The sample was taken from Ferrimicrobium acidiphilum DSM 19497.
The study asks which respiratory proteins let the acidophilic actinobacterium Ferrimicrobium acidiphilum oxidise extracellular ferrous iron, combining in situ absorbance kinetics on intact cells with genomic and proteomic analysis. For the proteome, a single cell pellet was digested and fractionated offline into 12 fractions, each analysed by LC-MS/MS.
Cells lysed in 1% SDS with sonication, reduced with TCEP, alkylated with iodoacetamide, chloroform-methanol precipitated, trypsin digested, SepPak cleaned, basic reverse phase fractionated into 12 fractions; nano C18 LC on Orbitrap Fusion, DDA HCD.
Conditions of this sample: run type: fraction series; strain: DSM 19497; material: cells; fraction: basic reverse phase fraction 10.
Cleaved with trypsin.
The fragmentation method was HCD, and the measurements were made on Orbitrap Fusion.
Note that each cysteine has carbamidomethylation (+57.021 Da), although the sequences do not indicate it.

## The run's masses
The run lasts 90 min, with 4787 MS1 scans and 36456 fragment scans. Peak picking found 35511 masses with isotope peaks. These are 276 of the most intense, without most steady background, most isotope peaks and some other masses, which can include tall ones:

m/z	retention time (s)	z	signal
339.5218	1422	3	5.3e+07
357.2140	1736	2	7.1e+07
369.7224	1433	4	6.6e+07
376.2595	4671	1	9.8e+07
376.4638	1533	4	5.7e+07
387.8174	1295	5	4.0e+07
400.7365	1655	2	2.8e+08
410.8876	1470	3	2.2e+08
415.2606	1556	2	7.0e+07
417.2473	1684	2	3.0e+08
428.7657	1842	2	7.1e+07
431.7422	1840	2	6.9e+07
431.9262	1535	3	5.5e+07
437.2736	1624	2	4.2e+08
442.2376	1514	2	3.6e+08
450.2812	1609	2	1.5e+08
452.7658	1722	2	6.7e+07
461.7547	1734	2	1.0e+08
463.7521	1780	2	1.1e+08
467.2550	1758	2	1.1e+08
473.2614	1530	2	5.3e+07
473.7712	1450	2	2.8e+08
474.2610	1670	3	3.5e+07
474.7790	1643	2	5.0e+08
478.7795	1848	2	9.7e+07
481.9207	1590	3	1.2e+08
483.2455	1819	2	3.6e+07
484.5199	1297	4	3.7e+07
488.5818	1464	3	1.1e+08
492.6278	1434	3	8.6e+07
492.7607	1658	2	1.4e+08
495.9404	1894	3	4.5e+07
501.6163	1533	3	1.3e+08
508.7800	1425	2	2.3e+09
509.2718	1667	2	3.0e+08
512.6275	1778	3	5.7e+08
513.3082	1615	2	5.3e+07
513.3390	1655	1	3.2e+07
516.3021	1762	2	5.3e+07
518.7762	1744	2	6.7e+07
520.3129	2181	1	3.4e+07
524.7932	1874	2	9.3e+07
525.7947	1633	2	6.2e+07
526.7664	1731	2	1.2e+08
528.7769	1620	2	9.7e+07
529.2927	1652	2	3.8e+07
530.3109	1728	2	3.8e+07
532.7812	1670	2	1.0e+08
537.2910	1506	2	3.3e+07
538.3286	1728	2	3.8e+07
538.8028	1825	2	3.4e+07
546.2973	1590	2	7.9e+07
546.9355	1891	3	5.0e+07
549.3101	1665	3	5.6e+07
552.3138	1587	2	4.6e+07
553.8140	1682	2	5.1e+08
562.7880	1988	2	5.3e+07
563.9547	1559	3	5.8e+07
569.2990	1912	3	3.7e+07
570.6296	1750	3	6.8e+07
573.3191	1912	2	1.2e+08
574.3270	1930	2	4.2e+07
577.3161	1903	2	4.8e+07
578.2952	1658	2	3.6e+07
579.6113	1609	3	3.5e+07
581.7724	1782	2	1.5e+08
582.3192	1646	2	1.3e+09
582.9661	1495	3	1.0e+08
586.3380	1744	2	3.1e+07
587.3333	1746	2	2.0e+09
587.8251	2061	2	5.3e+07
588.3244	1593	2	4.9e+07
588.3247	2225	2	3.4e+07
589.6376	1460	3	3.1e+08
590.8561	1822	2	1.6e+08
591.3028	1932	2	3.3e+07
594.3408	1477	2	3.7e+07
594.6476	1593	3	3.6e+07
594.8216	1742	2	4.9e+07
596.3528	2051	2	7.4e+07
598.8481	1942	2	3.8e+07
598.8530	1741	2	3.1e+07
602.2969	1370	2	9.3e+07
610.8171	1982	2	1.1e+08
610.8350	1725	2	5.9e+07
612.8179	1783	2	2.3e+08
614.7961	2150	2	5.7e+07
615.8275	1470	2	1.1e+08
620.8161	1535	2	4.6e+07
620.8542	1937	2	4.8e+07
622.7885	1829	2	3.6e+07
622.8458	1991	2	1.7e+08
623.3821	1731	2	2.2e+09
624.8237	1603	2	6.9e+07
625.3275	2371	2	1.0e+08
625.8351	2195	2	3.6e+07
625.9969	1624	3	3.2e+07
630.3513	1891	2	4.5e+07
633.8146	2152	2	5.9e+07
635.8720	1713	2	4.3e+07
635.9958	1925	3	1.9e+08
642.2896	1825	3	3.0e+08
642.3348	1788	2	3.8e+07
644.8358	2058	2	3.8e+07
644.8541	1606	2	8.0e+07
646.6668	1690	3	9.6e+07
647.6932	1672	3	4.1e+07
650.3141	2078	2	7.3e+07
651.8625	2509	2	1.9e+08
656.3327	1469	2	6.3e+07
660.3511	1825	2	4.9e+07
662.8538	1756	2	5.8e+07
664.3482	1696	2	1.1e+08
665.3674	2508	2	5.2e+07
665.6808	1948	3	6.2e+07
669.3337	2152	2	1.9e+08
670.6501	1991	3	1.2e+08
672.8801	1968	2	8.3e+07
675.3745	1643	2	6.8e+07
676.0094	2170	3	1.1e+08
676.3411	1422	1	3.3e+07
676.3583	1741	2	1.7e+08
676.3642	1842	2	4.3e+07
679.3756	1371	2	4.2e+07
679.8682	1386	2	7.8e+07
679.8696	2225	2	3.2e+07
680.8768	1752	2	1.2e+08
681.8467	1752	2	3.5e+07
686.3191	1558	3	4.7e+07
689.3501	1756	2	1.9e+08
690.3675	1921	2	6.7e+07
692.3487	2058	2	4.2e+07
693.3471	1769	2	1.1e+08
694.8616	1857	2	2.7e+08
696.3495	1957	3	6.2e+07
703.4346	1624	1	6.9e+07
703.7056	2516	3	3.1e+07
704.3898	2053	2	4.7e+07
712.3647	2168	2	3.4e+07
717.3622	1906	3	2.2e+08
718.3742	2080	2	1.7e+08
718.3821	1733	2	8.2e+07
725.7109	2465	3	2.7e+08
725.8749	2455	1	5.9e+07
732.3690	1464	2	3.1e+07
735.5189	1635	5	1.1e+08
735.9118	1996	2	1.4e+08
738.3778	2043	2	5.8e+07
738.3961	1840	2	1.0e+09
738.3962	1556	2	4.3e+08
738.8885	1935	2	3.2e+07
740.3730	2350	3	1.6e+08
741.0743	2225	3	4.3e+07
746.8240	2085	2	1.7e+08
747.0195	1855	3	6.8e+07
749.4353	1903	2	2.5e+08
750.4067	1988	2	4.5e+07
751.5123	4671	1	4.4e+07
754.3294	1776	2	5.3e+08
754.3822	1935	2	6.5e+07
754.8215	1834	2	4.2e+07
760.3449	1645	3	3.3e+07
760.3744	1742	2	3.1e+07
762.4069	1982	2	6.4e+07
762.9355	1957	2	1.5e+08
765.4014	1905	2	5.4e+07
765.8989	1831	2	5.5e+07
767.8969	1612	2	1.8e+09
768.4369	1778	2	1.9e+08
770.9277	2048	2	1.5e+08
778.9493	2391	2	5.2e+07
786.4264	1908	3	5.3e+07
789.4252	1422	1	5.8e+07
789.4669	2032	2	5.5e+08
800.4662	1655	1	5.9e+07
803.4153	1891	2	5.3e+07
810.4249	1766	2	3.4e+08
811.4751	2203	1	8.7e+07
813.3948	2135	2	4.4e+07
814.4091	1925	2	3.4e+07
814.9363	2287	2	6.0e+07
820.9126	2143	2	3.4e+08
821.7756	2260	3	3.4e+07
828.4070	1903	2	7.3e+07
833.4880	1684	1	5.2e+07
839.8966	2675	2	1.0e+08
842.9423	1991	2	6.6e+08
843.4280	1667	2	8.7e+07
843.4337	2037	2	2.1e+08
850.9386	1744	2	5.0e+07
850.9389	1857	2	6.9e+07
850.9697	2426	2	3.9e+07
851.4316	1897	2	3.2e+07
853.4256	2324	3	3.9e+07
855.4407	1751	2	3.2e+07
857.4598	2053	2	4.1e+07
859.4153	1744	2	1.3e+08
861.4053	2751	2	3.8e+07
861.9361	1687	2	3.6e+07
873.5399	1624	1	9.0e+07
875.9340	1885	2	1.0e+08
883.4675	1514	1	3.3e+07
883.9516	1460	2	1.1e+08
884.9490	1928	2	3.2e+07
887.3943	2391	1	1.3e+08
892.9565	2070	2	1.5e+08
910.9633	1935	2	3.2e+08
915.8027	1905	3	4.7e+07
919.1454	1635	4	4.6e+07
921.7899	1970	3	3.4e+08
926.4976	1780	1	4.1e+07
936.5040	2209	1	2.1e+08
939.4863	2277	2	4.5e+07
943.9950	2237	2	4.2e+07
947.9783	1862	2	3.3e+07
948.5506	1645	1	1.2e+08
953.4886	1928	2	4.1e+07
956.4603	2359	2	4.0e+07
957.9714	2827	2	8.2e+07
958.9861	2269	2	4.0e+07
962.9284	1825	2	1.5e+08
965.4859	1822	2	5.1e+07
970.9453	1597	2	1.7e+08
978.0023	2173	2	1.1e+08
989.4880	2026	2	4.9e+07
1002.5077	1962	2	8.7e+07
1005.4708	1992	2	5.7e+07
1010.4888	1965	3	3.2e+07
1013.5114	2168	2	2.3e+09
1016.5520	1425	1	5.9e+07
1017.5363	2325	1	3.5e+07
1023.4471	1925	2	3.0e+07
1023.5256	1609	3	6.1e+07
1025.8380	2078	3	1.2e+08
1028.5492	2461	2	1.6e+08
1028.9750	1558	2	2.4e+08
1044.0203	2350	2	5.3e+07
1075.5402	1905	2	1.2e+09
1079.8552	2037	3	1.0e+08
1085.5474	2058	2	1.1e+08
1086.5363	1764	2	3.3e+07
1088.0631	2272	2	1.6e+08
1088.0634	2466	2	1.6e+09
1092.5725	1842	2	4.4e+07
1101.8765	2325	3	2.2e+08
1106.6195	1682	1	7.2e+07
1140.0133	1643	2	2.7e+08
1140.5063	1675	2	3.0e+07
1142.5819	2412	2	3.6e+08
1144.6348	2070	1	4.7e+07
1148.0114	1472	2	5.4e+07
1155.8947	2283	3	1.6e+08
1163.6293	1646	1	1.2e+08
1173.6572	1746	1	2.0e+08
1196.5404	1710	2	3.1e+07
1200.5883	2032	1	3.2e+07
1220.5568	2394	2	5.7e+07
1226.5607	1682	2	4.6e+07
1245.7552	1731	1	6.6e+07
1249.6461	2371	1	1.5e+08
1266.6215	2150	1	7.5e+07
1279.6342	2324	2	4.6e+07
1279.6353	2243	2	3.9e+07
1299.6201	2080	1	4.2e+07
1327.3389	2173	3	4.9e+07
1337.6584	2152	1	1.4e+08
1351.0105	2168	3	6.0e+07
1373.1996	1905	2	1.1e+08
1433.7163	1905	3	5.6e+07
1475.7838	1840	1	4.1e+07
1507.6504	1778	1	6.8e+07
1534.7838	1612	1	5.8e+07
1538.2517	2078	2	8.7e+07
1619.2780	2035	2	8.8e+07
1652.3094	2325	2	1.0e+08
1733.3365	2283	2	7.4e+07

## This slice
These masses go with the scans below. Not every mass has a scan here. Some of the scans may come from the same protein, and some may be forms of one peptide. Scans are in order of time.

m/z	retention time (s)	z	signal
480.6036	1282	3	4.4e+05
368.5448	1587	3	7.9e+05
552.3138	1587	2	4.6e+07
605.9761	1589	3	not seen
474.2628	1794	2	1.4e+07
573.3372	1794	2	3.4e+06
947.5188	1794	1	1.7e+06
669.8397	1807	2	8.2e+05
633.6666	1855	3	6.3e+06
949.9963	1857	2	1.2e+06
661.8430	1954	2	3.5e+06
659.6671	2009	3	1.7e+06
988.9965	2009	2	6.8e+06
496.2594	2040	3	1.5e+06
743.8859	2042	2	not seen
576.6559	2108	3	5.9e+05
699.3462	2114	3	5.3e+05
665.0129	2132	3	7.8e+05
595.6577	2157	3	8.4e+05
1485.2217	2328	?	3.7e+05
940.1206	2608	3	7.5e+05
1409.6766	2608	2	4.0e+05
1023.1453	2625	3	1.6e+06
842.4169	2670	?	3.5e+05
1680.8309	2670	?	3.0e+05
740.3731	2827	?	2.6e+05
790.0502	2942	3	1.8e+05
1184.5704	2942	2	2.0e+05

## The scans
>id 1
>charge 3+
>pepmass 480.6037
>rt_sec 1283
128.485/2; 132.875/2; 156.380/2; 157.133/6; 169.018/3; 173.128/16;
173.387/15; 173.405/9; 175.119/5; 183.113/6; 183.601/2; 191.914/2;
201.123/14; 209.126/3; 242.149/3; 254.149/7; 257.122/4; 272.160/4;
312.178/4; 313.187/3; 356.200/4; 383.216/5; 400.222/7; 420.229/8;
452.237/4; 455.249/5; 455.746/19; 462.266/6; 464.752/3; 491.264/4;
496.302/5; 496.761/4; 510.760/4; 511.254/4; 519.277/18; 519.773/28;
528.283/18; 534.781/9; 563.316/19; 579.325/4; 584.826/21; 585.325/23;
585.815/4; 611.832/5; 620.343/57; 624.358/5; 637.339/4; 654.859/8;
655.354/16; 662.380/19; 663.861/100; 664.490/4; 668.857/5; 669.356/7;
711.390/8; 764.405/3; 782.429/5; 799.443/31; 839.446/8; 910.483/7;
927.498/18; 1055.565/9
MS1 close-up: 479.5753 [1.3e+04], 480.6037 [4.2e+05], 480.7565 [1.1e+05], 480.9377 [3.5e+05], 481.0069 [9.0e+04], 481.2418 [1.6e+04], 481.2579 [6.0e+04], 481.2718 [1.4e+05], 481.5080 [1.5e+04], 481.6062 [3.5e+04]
Leading candidate: LSAIQQHVTTSVR, very strong, 99%
Peak labels:
175.119,y1
462.266,y4
563.316,y5
662.380,y6
799.443,y7
400.222,y7(2+)
927.498,y8
1055.565,y9
528.283,y9(2+)
584.826,y10(2+)
620.343,y11(2+)
663.861,y12(2+)
201.123,b2
272.160,b3
910.483,y8-NH3
455.249,y8-H2O(2+)
455.746,y8-NH3(2+)
519.277,y9-H2O(2+)
519.773,y9-NH3(2+)
611.832,y11-NH3(2+)
654.859,y12-H2O(2+)
655.354,y12-NH3(2+)
183.113,b2-H2O
254.149,b3-H2O
173.128,a2
242.149,IQ internal
257.122,QQ internal
313.187,AIQ internal
585.325,y10(2+) 13C

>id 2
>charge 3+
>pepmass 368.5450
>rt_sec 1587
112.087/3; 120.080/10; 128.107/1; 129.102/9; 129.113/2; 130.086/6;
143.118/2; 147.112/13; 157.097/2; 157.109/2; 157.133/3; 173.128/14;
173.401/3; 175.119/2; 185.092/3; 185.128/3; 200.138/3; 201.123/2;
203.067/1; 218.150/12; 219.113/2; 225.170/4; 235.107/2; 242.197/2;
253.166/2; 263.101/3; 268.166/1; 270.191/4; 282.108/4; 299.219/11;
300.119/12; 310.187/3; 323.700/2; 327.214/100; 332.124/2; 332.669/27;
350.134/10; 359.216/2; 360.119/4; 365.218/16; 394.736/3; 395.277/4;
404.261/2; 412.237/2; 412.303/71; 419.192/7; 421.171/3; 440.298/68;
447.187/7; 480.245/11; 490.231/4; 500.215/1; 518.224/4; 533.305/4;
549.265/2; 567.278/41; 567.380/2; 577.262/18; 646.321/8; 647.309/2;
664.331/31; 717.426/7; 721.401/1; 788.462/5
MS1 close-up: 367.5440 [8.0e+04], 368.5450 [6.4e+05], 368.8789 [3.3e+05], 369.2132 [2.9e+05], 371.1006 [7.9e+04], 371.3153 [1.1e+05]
Leading candidate: RLGLPSDFAK, very strong, 99%
Peak labels:
147.112,y1
218.150,y2
365.218,y3
480.245,y4
567.278,y5
664.331,y6
332.669,y6(2+)
270.191,b2
327.214,b3
440.298,b4
129.102,y1-H2O
130.086,y1-NH3
200.138,y2-H2O
201.123,y2-NH3
549.265,y5-H2O
646.321,y6-H2O
647.309,y6-NH3
253.166,b2-NH3
310.187,b3-NH3
721.401,b7-H2O
129.113,a1
242.197,a2
299.219,a3
412.303,a4
157.097,PS-CO internal
185.092,PS internal
203.067,SD internal
219.113,FA internal
235.107,DF-CO internal
263.101,DF internal
268.166,GLP internal
282.108,PSD-H2O internal
300.119,PSD internal
332.124,SDF-H2O internal
350.134,SDF internal
421.171,SDFA internal
447.187,PSDF internal
518.224,PSDFA internal
112.087,immonium R-NH3
120.080,immonium F

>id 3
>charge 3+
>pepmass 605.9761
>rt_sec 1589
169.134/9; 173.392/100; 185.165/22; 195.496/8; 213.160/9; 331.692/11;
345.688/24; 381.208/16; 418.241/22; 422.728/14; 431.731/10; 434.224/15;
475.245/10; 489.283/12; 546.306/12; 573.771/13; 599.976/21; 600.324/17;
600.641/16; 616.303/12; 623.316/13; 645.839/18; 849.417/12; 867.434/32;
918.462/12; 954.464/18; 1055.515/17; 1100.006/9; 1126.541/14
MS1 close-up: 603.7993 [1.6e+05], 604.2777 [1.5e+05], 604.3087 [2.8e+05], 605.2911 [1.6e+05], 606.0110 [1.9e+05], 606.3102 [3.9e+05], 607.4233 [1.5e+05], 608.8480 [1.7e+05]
Leading candidate: ERGPLHATSPFYGIDR, strong, 90%
Peak labels:
623.316,y5
867.434,y7
434.224,y7(2+)
954.464,y8
1055.515,y9
1126.541,y10
345.688,b6(2+)
381.208,b7(2+)
431.731,b8(2+)
475.245,b9(2+)
849.417,y7-H2O
422.728,b8-H2O(2+)
599.976,precursor-H2O(3+)

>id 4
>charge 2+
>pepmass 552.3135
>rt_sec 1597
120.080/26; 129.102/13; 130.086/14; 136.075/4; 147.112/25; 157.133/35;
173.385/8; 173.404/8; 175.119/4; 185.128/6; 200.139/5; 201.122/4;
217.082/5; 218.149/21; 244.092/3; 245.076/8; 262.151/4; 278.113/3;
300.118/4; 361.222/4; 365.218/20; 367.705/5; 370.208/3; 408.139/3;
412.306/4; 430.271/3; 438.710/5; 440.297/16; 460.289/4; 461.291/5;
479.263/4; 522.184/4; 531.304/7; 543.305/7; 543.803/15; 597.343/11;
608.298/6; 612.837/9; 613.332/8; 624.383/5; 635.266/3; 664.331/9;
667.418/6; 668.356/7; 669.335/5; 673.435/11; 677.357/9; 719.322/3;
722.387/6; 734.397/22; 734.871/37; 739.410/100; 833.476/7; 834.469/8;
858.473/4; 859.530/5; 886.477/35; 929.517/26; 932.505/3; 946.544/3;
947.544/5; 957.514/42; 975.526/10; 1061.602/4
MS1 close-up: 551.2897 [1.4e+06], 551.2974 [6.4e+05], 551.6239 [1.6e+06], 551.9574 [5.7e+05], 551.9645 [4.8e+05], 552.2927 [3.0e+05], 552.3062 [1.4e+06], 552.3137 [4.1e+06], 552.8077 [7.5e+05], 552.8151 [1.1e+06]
The same neutral mass as scan 2, at another charge and at about the same time. The peaks in common include scan 2's b4, y1, y2, y3 and y6.
Leading candidate: RLGLPSDFAK, very strong, 99%
Peak labels:
147.112,y1
218.149,y2
365.218,y3
664.331,y6
440.297,b4
624.383,b6
739.410,b7
370.208,b7(2+)
886.477,b8
957.514,b9
479.263,b9(2+)
129.102,y1-H2O
130.086,y1-NH3
200.139,y2-H2O
201.122,y2-NH3
929.517,y9-H2O
722.387,b7-NH3
412.306,a4
543.305,precursor-H2O(2+)
543.803,precursor-NH3(2+)
300.118,PSD internal
120.080,immonium F

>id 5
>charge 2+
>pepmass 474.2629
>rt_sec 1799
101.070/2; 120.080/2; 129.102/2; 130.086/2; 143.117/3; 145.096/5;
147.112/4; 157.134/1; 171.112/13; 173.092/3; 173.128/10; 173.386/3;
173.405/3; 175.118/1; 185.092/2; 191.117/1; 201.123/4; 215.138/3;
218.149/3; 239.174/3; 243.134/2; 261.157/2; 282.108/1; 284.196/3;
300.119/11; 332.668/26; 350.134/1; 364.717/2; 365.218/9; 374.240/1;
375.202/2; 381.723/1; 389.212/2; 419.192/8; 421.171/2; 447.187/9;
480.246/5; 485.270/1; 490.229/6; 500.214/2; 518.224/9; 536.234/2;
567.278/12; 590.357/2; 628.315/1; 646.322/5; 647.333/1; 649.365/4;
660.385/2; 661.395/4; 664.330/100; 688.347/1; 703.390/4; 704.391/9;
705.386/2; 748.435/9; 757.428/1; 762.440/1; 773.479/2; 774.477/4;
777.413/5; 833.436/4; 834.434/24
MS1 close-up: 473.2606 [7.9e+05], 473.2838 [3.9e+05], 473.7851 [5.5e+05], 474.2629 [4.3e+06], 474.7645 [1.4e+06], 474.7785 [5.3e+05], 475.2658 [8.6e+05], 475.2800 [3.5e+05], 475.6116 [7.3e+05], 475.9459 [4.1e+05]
Relative to scan 4, this peptide measures about 156.10 Da lighter. The peaks in common include scan 4's y1, y2, y3 and y6. Moved by the same mass: that scan's b4 to 284.196 (b3 here).
Leading candidate: LGLPSDFAK, very strong, 99%
Peak labels:
147.112,y1
218.149,y2
365.218,y3
480.246,y4
567.278,y5
664.330,y6
332.668,y6(2+)
777.413,y7
389.212,y7(2+)
834.434,y8
171.112,b2
284.196,b3
129.102,y1-H2O
130.086,y1-NH3
201.123,y2-NH3
646.322,y6-H2O
143.117,a2
185.092,PS internal
282.108,PSD-H2O internal
300.119,PSD internal
350.134,SDF internal
421.171,SDFA internal
447.187,PSDF internal
518.224,PSDFA internal
120.080,immonium F

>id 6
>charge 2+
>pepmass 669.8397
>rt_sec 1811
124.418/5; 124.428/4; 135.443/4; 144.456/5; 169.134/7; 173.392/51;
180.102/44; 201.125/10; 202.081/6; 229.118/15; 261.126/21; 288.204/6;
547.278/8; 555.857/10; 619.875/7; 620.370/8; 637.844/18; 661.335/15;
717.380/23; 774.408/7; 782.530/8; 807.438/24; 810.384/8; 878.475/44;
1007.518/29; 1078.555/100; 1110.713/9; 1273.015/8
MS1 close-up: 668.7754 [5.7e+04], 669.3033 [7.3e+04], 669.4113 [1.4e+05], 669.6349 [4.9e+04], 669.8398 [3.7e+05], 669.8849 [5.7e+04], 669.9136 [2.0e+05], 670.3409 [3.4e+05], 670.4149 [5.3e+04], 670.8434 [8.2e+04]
Leading candidate: LM(+15.99)AEASEFGVIR, strong, 90%
Peak labels:
288.204,y2
807.438,y7
878.475,y8
1007.518,y9
1078.555,y10
261.126,b2
637.844,precursor-CH4SO(2+)

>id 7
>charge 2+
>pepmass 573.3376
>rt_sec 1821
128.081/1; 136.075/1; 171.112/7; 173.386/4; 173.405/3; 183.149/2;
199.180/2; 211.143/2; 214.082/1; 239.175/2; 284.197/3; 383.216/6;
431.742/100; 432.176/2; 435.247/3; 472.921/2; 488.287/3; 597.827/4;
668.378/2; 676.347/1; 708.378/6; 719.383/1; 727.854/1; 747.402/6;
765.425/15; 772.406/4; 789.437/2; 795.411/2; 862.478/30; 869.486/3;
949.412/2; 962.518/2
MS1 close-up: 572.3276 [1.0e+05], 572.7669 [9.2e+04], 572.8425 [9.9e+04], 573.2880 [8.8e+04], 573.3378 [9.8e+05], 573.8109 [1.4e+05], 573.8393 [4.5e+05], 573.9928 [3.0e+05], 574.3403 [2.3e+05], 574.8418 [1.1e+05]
Leading candidate: no reliable match

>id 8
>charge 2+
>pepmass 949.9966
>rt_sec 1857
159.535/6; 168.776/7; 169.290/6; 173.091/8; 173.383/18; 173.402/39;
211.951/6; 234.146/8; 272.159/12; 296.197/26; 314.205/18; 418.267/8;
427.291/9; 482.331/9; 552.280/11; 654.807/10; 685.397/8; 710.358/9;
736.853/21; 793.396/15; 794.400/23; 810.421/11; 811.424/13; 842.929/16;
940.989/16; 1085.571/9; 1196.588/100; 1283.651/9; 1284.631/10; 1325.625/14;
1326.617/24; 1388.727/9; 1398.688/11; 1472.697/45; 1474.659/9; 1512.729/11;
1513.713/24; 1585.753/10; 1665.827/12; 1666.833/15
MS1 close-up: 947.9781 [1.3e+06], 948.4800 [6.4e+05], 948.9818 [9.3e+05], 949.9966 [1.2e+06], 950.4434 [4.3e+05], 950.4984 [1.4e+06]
Leading candidate: LTVIFEPDHQTAEALSK, strong, 90%
Peak labels:
234.146,y2
418.267,y4
1196.588,y11
1325.625,y12
1472.697,y13
736.853,y13(2+)
793.396,y14(2+)
842.929,y15(2+)
314.205,b3
427.291,b4
654.807,y12-NH3(2+)
1666.833,y15-H2O
296.197,b3-H2O
685.397,b6-H2O
940.989,precursor-H2O(2+)
173.091,TA internal
272.159,ALS internal

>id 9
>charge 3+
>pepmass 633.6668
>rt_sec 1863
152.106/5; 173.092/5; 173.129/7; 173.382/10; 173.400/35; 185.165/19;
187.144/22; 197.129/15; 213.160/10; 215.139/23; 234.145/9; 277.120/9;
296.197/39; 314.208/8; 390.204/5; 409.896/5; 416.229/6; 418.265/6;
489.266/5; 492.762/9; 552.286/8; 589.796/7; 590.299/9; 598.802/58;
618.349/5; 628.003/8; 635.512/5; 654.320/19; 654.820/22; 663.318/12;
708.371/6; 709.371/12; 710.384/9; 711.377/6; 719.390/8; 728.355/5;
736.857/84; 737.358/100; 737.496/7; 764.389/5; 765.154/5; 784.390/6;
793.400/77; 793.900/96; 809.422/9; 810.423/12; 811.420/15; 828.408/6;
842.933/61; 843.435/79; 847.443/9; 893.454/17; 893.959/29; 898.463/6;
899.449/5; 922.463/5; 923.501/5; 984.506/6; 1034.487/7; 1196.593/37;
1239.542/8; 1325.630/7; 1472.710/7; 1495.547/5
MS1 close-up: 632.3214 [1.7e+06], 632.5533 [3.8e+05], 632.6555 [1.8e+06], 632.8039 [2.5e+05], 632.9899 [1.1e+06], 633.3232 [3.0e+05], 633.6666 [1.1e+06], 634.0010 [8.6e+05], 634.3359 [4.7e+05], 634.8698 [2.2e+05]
The same neutral mass as scan 8, at another charge and at about the same time. Recurring here: scan 8's y2, y4, y11, y12, y13, y13(2+), y14(2+) and y15(2+).
Leading candidate: LTVIFEPDHQTAEALSK, very strong, 99%
Peak labels:
234.145,y2
418.265,y4
618.349,y6
719.390,y7
847.443,y8
984.506,y9
492.762,y9(2+)
1196.593,y11
598.802,y11(2+)
1325.630,y12
663.318,y12(2+)
1472.710,y13
736.857,y13(2+)
793.400,y14(2+)
842.933,y15(2+)
893.454,y16(2+)
215.139,b2
314.208,b3
589.796,y11-H2O(2+)
654.320,y12-H2O(2+)
728.355,y13-NH3(2+)
784.390,y14-H2O(2+)
197.129,b2-H2O
296.197,b3-H2O
187.144,a2
628.003,precursor-NH3(3+)
173.092,TA internal
185.165,VI-CO internal
213.160,VI internal
277.120,FE internal
390.204,IFE internal
590.299,y11-H2O(2+) 13C
654.820,y12-H2O(2+) 13C
737.358,y13(2+) 13C
793.900,y14(2+) 13C
843.435,y15(2+) 13C
893.959,y16(2+) 13C

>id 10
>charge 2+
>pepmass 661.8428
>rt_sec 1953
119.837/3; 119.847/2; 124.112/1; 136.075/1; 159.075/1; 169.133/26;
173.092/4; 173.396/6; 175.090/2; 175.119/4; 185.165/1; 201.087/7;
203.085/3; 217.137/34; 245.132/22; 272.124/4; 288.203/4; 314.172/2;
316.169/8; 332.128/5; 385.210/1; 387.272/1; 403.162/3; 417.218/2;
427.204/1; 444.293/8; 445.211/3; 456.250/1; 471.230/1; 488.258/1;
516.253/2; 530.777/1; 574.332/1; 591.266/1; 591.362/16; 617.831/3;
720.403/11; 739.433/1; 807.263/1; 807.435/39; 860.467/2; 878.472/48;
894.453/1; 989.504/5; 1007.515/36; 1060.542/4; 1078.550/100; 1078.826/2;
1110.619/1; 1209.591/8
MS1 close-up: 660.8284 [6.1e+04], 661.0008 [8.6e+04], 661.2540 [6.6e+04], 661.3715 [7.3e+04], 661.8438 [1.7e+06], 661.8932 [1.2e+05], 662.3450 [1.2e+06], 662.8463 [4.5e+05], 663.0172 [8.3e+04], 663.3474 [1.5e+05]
Relative to scan 6, the neutral mass is about 15.99 Da lighter. Recurring here: scan 6's y2, y7, y8, y9 and y10. Moved by the same mass: scan 6's b2 to 245.132.
Leading candidate: LMAEASEFGVIR, very strong, 99%
Peak labels:
175.119,y1
288.203,y2
387.272,y3
444.293,y4
591.362,y5
720.403,y6
807.435,y7
878.472,y8
1007.515,y9
1078.550,y10
1209.591,y11
245.132,b2
316.169,b3
445.211,b4
516.253,b5
574.332,y5-NH3
860.467,y8-H2O
989.504,y9-H2O
1060.542,y10-H2O
530.777,y10-H2O(2+)
427.204,b4-H2O
217.137,a2
417.218,a4
159.075,AS internal
173.092,AE-CO internal
175.090,MA-CO internal
201.087,AE internal
203.085,MA internal
272.124,AEA internal
332.128,MAE internal
403.162,MAEA internal

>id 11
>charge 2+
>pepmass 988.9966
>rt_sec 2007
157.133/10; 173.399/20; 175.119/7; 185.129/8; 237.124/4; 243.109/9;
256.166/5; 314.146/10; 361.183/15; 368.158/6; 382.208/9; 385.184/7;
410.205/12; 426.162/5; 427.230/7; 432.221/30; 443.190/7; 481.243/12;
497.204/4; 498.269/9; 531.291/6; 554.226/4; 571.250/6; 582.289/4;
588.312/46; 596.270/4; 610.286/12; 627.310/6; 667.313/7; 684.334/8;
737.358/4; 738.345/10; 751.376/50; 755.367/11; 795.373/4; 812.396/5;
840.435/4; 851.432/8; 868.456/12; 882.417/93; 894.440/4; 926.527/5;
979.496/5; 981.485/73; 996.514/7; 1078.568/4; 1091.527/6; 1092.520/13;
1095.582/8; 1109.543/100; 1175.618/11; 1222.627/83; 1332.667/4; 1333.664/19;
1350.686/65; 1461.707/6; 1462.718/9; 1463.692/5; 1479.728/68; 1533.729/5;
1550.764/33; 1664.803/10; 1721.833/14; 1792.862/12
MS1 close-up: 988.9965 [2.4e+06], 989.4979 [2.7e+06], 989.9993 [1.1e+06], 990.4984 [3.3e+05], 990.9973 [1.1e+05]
Leading candidate: AIAGNAEQLQVMYGVAGER, very strong, 99%
Peak labels:
175.119,y1
361.183,y3
432.221,y4
531.291,y5
588.312,y6
751.376,y7
882.417,y8
981.485,y9
1109.543,y10
1222.627,y11
1350.686,y12
1479.728,y13
1550.764,y14
1664.803,y15
1721.833,y16
1792.862,y17
185.129,b2
256.166,b3
427.230,b5
498.269,b6
627.310,b7
755.367,b8
868.456,b9
996.514,b10
1095.582,b11
1091.527,y10-H2O
1092.520,y10-NH3
1332.667,y12-H2O
1333.664,y12-NH3
1461.707,y13-H2O
1533.729,y14-NH3
410.205,b5-NH3
481.243,b6-NH3
610.286,b7-NH3
737.358,b8-H2O
738.345,b8-NH3
851.432,b9-NH3
157.133,a2
243.109,AGN internal
314.146,AGNA internal
443.190,NAEQ internal
1462.718,y13-H2O 13C

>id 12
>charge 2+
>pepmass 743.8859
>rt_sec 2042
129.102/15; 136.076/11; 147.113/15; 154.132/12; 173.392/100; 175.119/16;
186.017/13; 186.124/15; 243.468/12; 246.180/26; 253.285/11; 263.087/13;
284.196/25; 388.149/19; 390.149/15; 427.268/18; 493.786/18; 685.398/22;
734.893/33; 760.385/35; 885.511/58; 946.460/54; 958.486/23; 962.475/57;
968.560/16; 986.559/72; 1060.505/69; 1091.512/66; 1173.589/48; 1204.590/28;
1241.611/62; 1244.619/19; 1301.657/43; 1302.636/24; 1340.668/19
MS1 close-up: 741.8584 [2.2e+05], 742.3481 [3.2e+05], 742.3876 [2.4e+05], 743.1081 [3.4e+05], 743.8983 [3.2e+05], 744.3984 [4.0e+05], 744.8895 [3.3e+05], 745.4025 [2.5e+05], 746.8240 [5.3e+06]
Leading candidate: GKGALNWLDDIER, very strong, 99%
Peak labels:
175.119,y1
760.385,y6
946.460,y7
1060.505,y8
1173.589,y9
1244.619,y10
1301.657,y11
186.124,b2
427.268,b5
734.893,precursor-H2O(2+)

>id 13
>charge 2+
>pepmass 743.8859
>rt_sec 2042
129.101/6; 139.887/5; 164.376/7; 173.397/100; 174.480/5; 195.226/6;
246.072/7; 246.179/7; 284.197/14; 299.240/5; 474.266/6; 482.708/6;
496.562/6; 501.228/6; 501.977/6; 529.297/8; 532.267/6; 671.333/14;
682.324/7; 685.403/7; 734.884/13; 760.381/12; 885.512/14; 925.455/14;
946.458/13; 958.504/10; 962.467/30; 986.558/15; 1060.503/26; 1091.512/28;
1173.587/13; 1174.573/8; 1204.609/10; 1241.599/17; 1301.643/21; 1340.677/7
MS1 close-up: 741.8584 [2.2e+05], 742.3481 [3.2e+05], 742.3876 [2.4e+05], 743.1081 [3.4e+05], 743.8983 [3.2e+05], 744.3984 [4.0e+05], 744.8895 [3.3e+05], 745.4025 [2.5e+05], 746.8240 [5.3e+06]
The same precursor as scan 12 and at about the same time. Shared peaks include scan 12's y6, y7, y8, y9 and y11.
Leading candidate: GKGALNWLDDIER, very strong, 99%
Peak labels:
532.267,y4
760.381,y6
946.458,y7
1060.503,y8
1173.587,y9
1301.643,y11
734.884,precursor-H2O(2+)

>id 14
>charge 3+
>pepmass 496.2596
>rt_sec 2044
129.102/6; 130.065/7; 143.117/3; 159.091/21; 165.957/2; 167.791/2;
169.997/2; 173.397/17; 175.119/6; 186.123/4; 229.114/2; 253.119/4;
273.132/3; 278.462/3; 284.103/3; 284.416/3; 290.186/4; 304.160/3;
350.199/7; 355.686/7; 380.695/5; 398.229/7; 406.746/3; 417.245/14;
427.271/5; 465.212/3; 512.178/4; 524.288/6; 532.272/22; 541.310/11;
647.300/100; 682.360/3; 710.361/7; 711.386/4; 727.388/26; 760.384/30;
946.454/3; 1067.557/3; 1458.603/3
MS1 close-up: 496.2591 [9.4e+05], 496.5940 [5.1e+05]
Same neutral mass as scan 12, in a different charge state and at about the same time. Recurring here: that scan's b2, b5, y1, y6 and y7.
Leading candidate: GKGALNWLDDIER, very strong, 99%
Peak labels:
175.119,y1
304.160,y2
417.245,y3
532.272,y4
647.300,y5
760.384,y6
380.695,y6(2+)
946.454,y7
186.123,b2
427.271,b5
541.310,b6
727.388,b7
524.288,b6-NH3
710.361,b7-NH3
355.686,b7-NH3(2+)
159.091,immonium W

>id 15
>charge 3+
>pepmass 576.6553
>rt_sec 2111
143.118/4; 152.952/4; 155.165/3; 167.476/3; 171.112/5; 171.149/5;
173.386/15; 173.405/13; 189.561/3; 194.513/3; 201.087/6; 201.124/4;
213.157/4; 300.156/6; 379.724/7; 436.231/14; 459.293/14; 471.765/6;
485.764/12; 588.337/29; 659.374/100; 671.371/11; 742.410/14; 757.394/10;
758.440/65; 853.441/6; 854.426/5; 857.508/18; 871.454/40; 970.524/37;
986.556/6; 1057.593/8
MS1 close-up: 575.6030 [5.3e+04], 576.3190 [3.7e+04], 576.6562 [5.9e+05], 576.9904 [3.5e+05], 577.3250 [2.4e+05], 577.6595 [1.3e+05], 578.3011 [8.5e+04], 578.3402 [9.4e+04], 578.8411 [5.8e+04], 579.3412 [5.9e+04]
Leading candidate: LDKQSVAEVVAELQAK, strong, 90%
Peak labels:
459.293,y4
588.337,y5
659.374,y6
758.440,y7
379.724,y7(2+)
857.508,y8
986.556,y9
1057.593,y10
671.371,b6
742.410,b7
871.454,b8
436.231,b8(2+)
970.524,b9
485.764,b9(2+)
853.441,b8-H2O
854.426,b8-NH3
201.124,a2
143.118,VA-CO internal
171.112,VA internal
201.087,AE internal
300.156,VAE internal

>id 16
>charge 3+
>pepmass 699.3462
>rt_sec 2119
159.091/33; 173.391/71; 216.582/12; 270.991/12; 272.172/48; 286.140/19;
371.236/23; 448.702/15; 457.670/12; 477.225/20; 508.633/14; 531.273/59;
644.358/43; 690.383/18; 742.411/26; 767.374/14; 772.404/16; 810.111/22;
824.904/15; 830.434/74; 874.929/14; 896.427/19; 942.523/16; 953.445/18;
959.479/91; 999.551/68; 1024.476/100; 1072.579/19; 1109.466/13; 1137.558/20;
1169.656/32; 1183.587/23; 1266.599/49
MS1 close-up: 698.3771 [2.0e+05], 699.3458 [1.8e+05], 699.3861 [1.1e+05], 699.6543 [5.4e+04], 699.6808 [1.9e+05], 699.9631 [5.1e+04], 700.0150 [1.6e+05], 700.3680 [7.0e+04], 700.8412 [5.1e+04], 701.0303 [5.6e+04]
Leading candidate: HTGAVVSDEGAIEWLCVPR, very strong, 99%
Peak labels:
272.172,y2
371.236,y3
531.273,y4
644.358,y5
830.434,y6
959.479,y7
1072.579,y8
767.374,b8
896.427,b9
448.702,b9(2+)
953.445,b10
477.225,b10(2+)
1024.476,b11
1137.558,b12
1266.599,b13
1183.587,y10-NH3
159.091,immonium W

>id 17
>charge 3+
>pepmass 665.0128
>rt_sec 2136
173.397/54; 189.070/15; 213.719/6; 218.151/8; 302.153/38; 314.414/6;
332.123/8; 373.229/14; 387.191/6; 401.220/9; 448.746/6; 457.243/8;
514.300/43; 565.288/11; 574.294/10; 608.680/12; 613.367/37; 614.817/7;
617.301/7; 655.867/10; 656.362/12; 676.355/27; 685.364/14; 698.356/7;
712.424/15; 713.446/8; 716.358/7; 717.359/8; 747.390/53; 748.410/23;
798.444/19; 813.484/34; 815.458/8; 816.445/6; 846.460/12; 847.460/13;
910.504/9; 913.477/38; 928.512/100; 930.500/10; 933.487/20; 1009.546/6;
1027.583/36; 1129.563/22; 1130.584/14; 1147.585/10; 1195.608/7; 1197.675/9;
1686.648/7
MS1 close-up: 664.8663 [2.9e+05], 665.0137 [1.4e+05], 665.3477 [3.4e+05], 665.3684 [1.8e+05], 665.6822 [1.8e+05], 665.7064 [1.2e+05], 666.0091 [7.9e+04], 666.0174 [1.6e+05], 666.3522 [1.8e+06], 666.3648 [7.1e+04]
Leading candidate: RGLEATGLDFSVASLEQ(+0.98)AK, strong, 85%
Peak labels:
218.151,y2
676.355,y6
747.390,y7
846.460,y8
933.487,y9
685.364,b7
798.444,b8
913.477,b9
457.243,b9(2+)
1147.585,b11
574.294,b11(2+)
1129.563,b11-H2O
565.288,b11-H2O(2+)
614.817,b12-H2O(2+)
387.191,TGLD internal
847.460,y8 13C

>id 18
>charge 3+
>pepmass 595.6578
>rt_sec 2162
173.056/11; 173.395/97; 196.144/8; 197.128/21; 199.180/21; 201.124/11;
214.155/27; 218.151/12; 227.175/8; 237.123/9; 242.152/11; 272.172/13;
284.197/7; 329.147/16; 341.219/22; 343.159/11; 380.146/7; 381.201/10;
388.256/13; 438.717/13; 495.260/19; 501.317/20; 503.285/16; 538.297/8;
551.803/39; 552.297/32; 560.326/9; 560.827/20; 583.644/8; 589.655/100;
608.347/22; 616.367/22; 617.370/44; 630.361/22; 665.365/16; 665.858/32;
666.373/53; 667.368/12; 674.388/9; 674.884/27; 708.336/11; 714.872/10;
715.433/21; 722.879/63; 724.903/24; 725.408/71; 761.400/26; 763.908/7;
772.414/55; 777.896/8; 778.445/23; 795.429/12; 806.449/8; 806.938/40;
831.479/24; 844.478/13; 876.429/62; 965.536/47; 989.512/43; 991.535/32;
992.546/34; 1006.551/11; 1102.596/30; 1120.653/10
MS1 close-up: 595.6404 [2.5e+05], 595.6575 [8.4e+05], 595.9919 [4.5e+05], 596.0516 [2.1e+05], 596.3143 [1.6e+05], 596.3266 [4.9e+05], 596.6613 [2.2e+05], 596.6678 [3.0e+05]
Leading candidate: QIVNDILLDMETKPR, very strong, 99%
Peak labels:
272.172,y2
501.317,y4
630.361,y5
761.400,y6
381.201,y6(2+)
876.429,y7
438.717,y7(2+)
989.512,y8
495.260,y8(2+)
1102.596,y9
551.803,y9(2+)
608.347,y10(2+)
665.858,y11(2+)
722.879,y12(2+)
772.414,y13(2+)
242.152,b2
341.219,b3
763.908,y13-NH3(2+)
665.365,b6-H2O
778.445,b7-H2O
214.155,a2
589.655,precursor-H2O(3+)
199.180,IL-CO internal
227.175,IL internal
329.147,VND internal
Another precursor seems to contribute: GDYTDIKFEVLDGIAK [z=3] - b2 173.056, y2 218.151, y4 388.256, y5 503.285, y6 616.367, y7 715.433, y8 844.478

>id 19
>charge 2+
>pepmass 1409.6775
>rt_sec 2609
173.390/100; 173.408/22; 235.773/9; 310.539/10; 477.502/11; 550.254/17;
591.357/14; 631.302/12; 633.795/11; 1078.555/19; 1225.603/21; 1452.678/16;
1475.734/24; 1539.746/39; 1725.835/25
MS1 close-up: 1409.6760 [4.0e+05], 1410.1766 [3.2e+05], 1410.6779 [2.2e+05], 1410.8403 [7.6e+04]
Leading candidate: FVSTDVVDETSVSNLM(+15.99)AEASEFGVIR, weak, 60%
Peak labels:
591.357,y5
1078.555,y10
1225.603,y11
1539.746,y14
1725.835,y16
550.254,b5
631.302,b6-H2O

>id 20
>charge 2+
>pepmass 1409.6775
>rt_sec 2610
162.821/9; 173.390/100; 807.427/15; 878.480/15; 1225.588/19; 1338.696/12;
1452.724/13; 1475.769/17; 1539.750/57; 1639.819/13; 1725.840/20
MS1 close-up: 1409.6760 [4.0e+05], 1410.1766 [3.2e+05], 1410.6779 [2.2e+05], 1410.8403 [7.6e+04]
Leading candidate: FVSTDVVDETSVSNLM(+15.99)AEASEFGVIR, strong, 90%
Peak labels:
807.427,y7
878.480,y8
1225.588,y11
1338.696,y12
1452.724,y13
1539.750,y14
1725.840,y16

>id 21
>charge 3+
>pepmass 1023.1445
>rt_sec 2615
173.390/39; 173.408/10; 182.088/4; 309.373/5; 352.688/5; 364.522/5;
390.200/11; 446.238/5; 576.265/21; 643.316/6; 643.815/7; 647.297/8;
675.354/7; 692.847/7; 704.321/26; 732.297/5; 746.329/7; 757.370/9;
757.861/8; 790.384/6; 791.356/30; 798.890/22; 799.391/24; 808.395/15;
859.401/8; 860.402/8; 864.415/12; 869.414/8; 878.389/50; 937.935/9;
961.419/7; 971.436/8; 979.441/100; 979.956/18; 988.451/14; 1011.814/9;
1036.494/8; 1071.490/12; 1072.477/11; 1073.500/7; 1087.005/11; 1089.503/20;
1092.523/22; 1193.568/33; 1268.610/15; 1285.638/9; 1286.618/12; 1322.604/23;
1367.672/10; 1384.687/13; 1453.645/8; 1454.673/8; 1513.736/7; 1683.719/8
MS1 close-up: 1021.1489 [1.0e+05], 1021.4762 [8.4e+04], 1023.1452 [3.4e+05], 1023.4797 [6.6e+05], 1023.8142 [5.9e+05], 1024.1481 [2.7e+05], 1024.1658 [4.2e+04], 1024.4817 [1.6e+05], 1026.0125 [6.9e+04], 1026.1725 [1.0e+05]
Leading candidate: QHGFFEIETPVVETMETLTSSGAGENEK, very strong, 99%
Peak labels:
390.200,y3
576.265,y5
647.297,y6
704.321,y7
791.356,y8
878.389,y9
979.441,y10
1092.523,y11
1193.568,y12
1322.604,y13
1453.645,y14
1683.719,y16
746.329,b6
859.401,b7
988.451,b8
1089.503,b9
1285.638,b11
643.316,b11(2+)
1384.687,b12
692.847,b12(2+)
1513.736,b13
757.370,b13(2+)
937.935,b16(2+)
961.419,y10-H2O
971.436,b8-NH3
1071.490,b9-H2O
1072.477,b9-NH3
1268.610,b11-NH3
1367.672,b12-NH3
798.890,b14-H2O(2+)
799.391,b14-NH3(2+)
864.415,b15-H2O(2+)
979.956,b17-NH3(2+)
1036.494,b18-NH3(2+)
1087.005,b19-NH3(2+)
643.815,b11(2+) 13C
860.402,b7 13C

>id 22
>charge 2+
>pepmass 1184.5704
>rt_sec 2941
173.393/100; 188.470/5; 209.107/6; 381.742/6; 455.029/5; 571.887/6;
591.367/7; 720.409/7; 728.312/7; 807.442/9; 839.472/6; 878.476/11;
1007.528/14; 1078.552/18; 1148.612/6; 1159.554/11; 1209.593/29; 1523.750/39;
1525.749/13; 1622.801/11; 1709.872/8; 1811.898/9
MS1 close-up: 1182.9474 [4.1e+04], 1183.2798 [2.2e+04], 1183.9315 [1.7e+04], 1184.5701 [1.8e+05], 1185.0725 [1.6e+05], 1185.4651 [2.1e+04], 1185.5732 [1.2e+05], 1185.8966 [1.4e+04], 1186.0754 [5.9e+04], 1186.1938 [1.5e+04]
Compared with scan 10, this peptide measures about 1045.46 Da heavier. The peaks in common include that scan's y5, y6, y7, y8, y9, y10 and y11.
Leading candidate: DVVDETSVSNLMAEASEFGVIR, strong, 90%
Peak labels:
591.367,y5
720.409,y6
807.442,y7
878.476,y8
1007.528,y9
1078.552,y10
1209.593,y11
1523.750,y14
1622.801,y15
1709.872,y16
1159.554,b11
728.312,b7-H2O

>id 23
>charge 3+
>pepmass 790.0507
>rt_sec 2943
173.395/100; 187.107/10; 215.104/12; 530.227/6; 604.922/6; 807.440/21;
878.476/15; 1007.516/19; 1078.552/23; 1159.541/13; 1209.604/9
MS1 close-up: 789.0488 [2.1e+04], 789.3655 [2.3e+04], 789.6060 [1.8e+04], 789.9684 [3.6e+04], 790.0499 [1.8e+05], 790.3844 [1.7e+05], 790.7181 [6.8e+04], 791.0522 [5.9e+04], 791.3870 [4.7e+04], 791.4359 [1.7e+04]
Same neutral mass as scan 22, in a different charge state and at about the same time. Recurring here: that scan's b11, y7, y8, y9, y10 and y11.
Leading candidate: DVVDETSVSNLMAEASEFGVIR, strong, 90%
Peak labels:
807.440,y7
878.476,y8
1007.516,y9
1078.552,y10
1209.604,y11
215.104,b2
1159.541,b11
187.107,a2

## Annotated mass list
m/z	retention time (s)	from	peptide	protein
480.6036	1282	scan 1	LSAIQQHVTTSVR	hisS
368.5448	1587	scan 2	RLGLPSDFAK	fabG1
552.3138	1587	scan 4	RLGLPSDFAK	fabG1
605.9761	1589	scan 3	ERGPLHATSPFYGIDR	ubiG2
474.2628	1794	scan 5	LGLPSDFAK	fabG1
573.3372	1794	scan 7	not assigned	-
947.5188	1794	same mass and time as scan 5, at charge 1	LGLPSDFAK	fabG1
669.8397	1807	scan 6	LM(+15.99)AEASEFGVIR	fabG1
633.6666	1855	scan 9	LTVIFEPDHQTAEALSK	hisS
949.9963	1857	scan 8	LTVIFEPDHQTAEALSK	hisS
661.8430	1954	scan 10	LMAEASEFGVIR	fabG1
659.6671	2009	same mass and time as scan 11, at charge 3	AIAGNAEQLQVMYGVAGER	Trehalase (A0A0D8FX71)
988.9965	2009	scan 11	AIAGNAEQLQVMYGVAGER	Trehalase (A0A0D8FX71)
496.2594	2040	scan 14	GKGALNWLDDIER	ubiG2
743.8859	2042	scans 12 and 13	GKGALNWLDDIER	ubiG2
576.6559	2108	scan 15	LDKQSVAEVVAELQAK	hisS
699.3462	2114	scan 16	HTGAVVSDEGAIEWLCVPR	Trehalase (A0A0D8FX71)
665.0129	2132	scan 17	RGLEATGLDFSVASLEQ(+0.98)AK	ubiG2
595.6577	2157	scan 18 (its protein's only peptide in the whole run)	QIVNDILLDMETKPR	hsdR (rests on one peptide)
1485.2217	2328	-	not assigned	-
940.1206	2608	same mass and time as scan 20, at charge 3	FVSTDVVDETSVSNLM(+15.99)AEASEFGVIR	fabG1
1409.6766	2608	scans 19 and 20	FVSTDVVDETSVSNLM(+15.99)AEASEFGVIR	fabG1
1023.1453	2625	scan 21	QHGFFEIETPVVETMETLTSSGAGENEK	hisS
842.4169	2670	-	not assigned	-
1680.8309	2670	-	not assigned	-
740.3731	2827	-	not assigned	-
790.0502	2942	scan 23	DVVDETSVSNLMAEASEFGVIR	fabG1
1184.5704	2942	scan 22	DVVDETSVSNLMAEASEFGVIR	fabG1

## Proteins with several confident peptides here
- Scans 1, 8, 9, 15 and 21: 4 peptides of Histidine--tRNA ligase (hisS, A0A0D8FTV4). These scans cover residues 34-61, 203-218, 257-269 and 349-365 of its 424 residues.
- Scans 2, 4, 5, 6, 10, 20, 22 and 23: 5 peptides of 3-oxoacyl-[acyl-carrier-protein] reductase FabG (fabG1, A0A0D8FXX1). These scans cover residues 55-80 and 218-227 of its 254 residues. Scan 19 may belong here too.
- Scans 3, 12, 13, 14 and 17: 3 peptides of Ubiquinone biosynthesis O-methyltransferase (ubiG2, A0A0D8FUY8). These scans cover residues 16-31, 72-90 and 124-136 of its 269 residues.
- Scans 11 and 16: 2 peptides of Trehalase (FEAC_05640, A0A0D8FX71). These scans cover residues 15-33 and 293-311 of its 595 residues.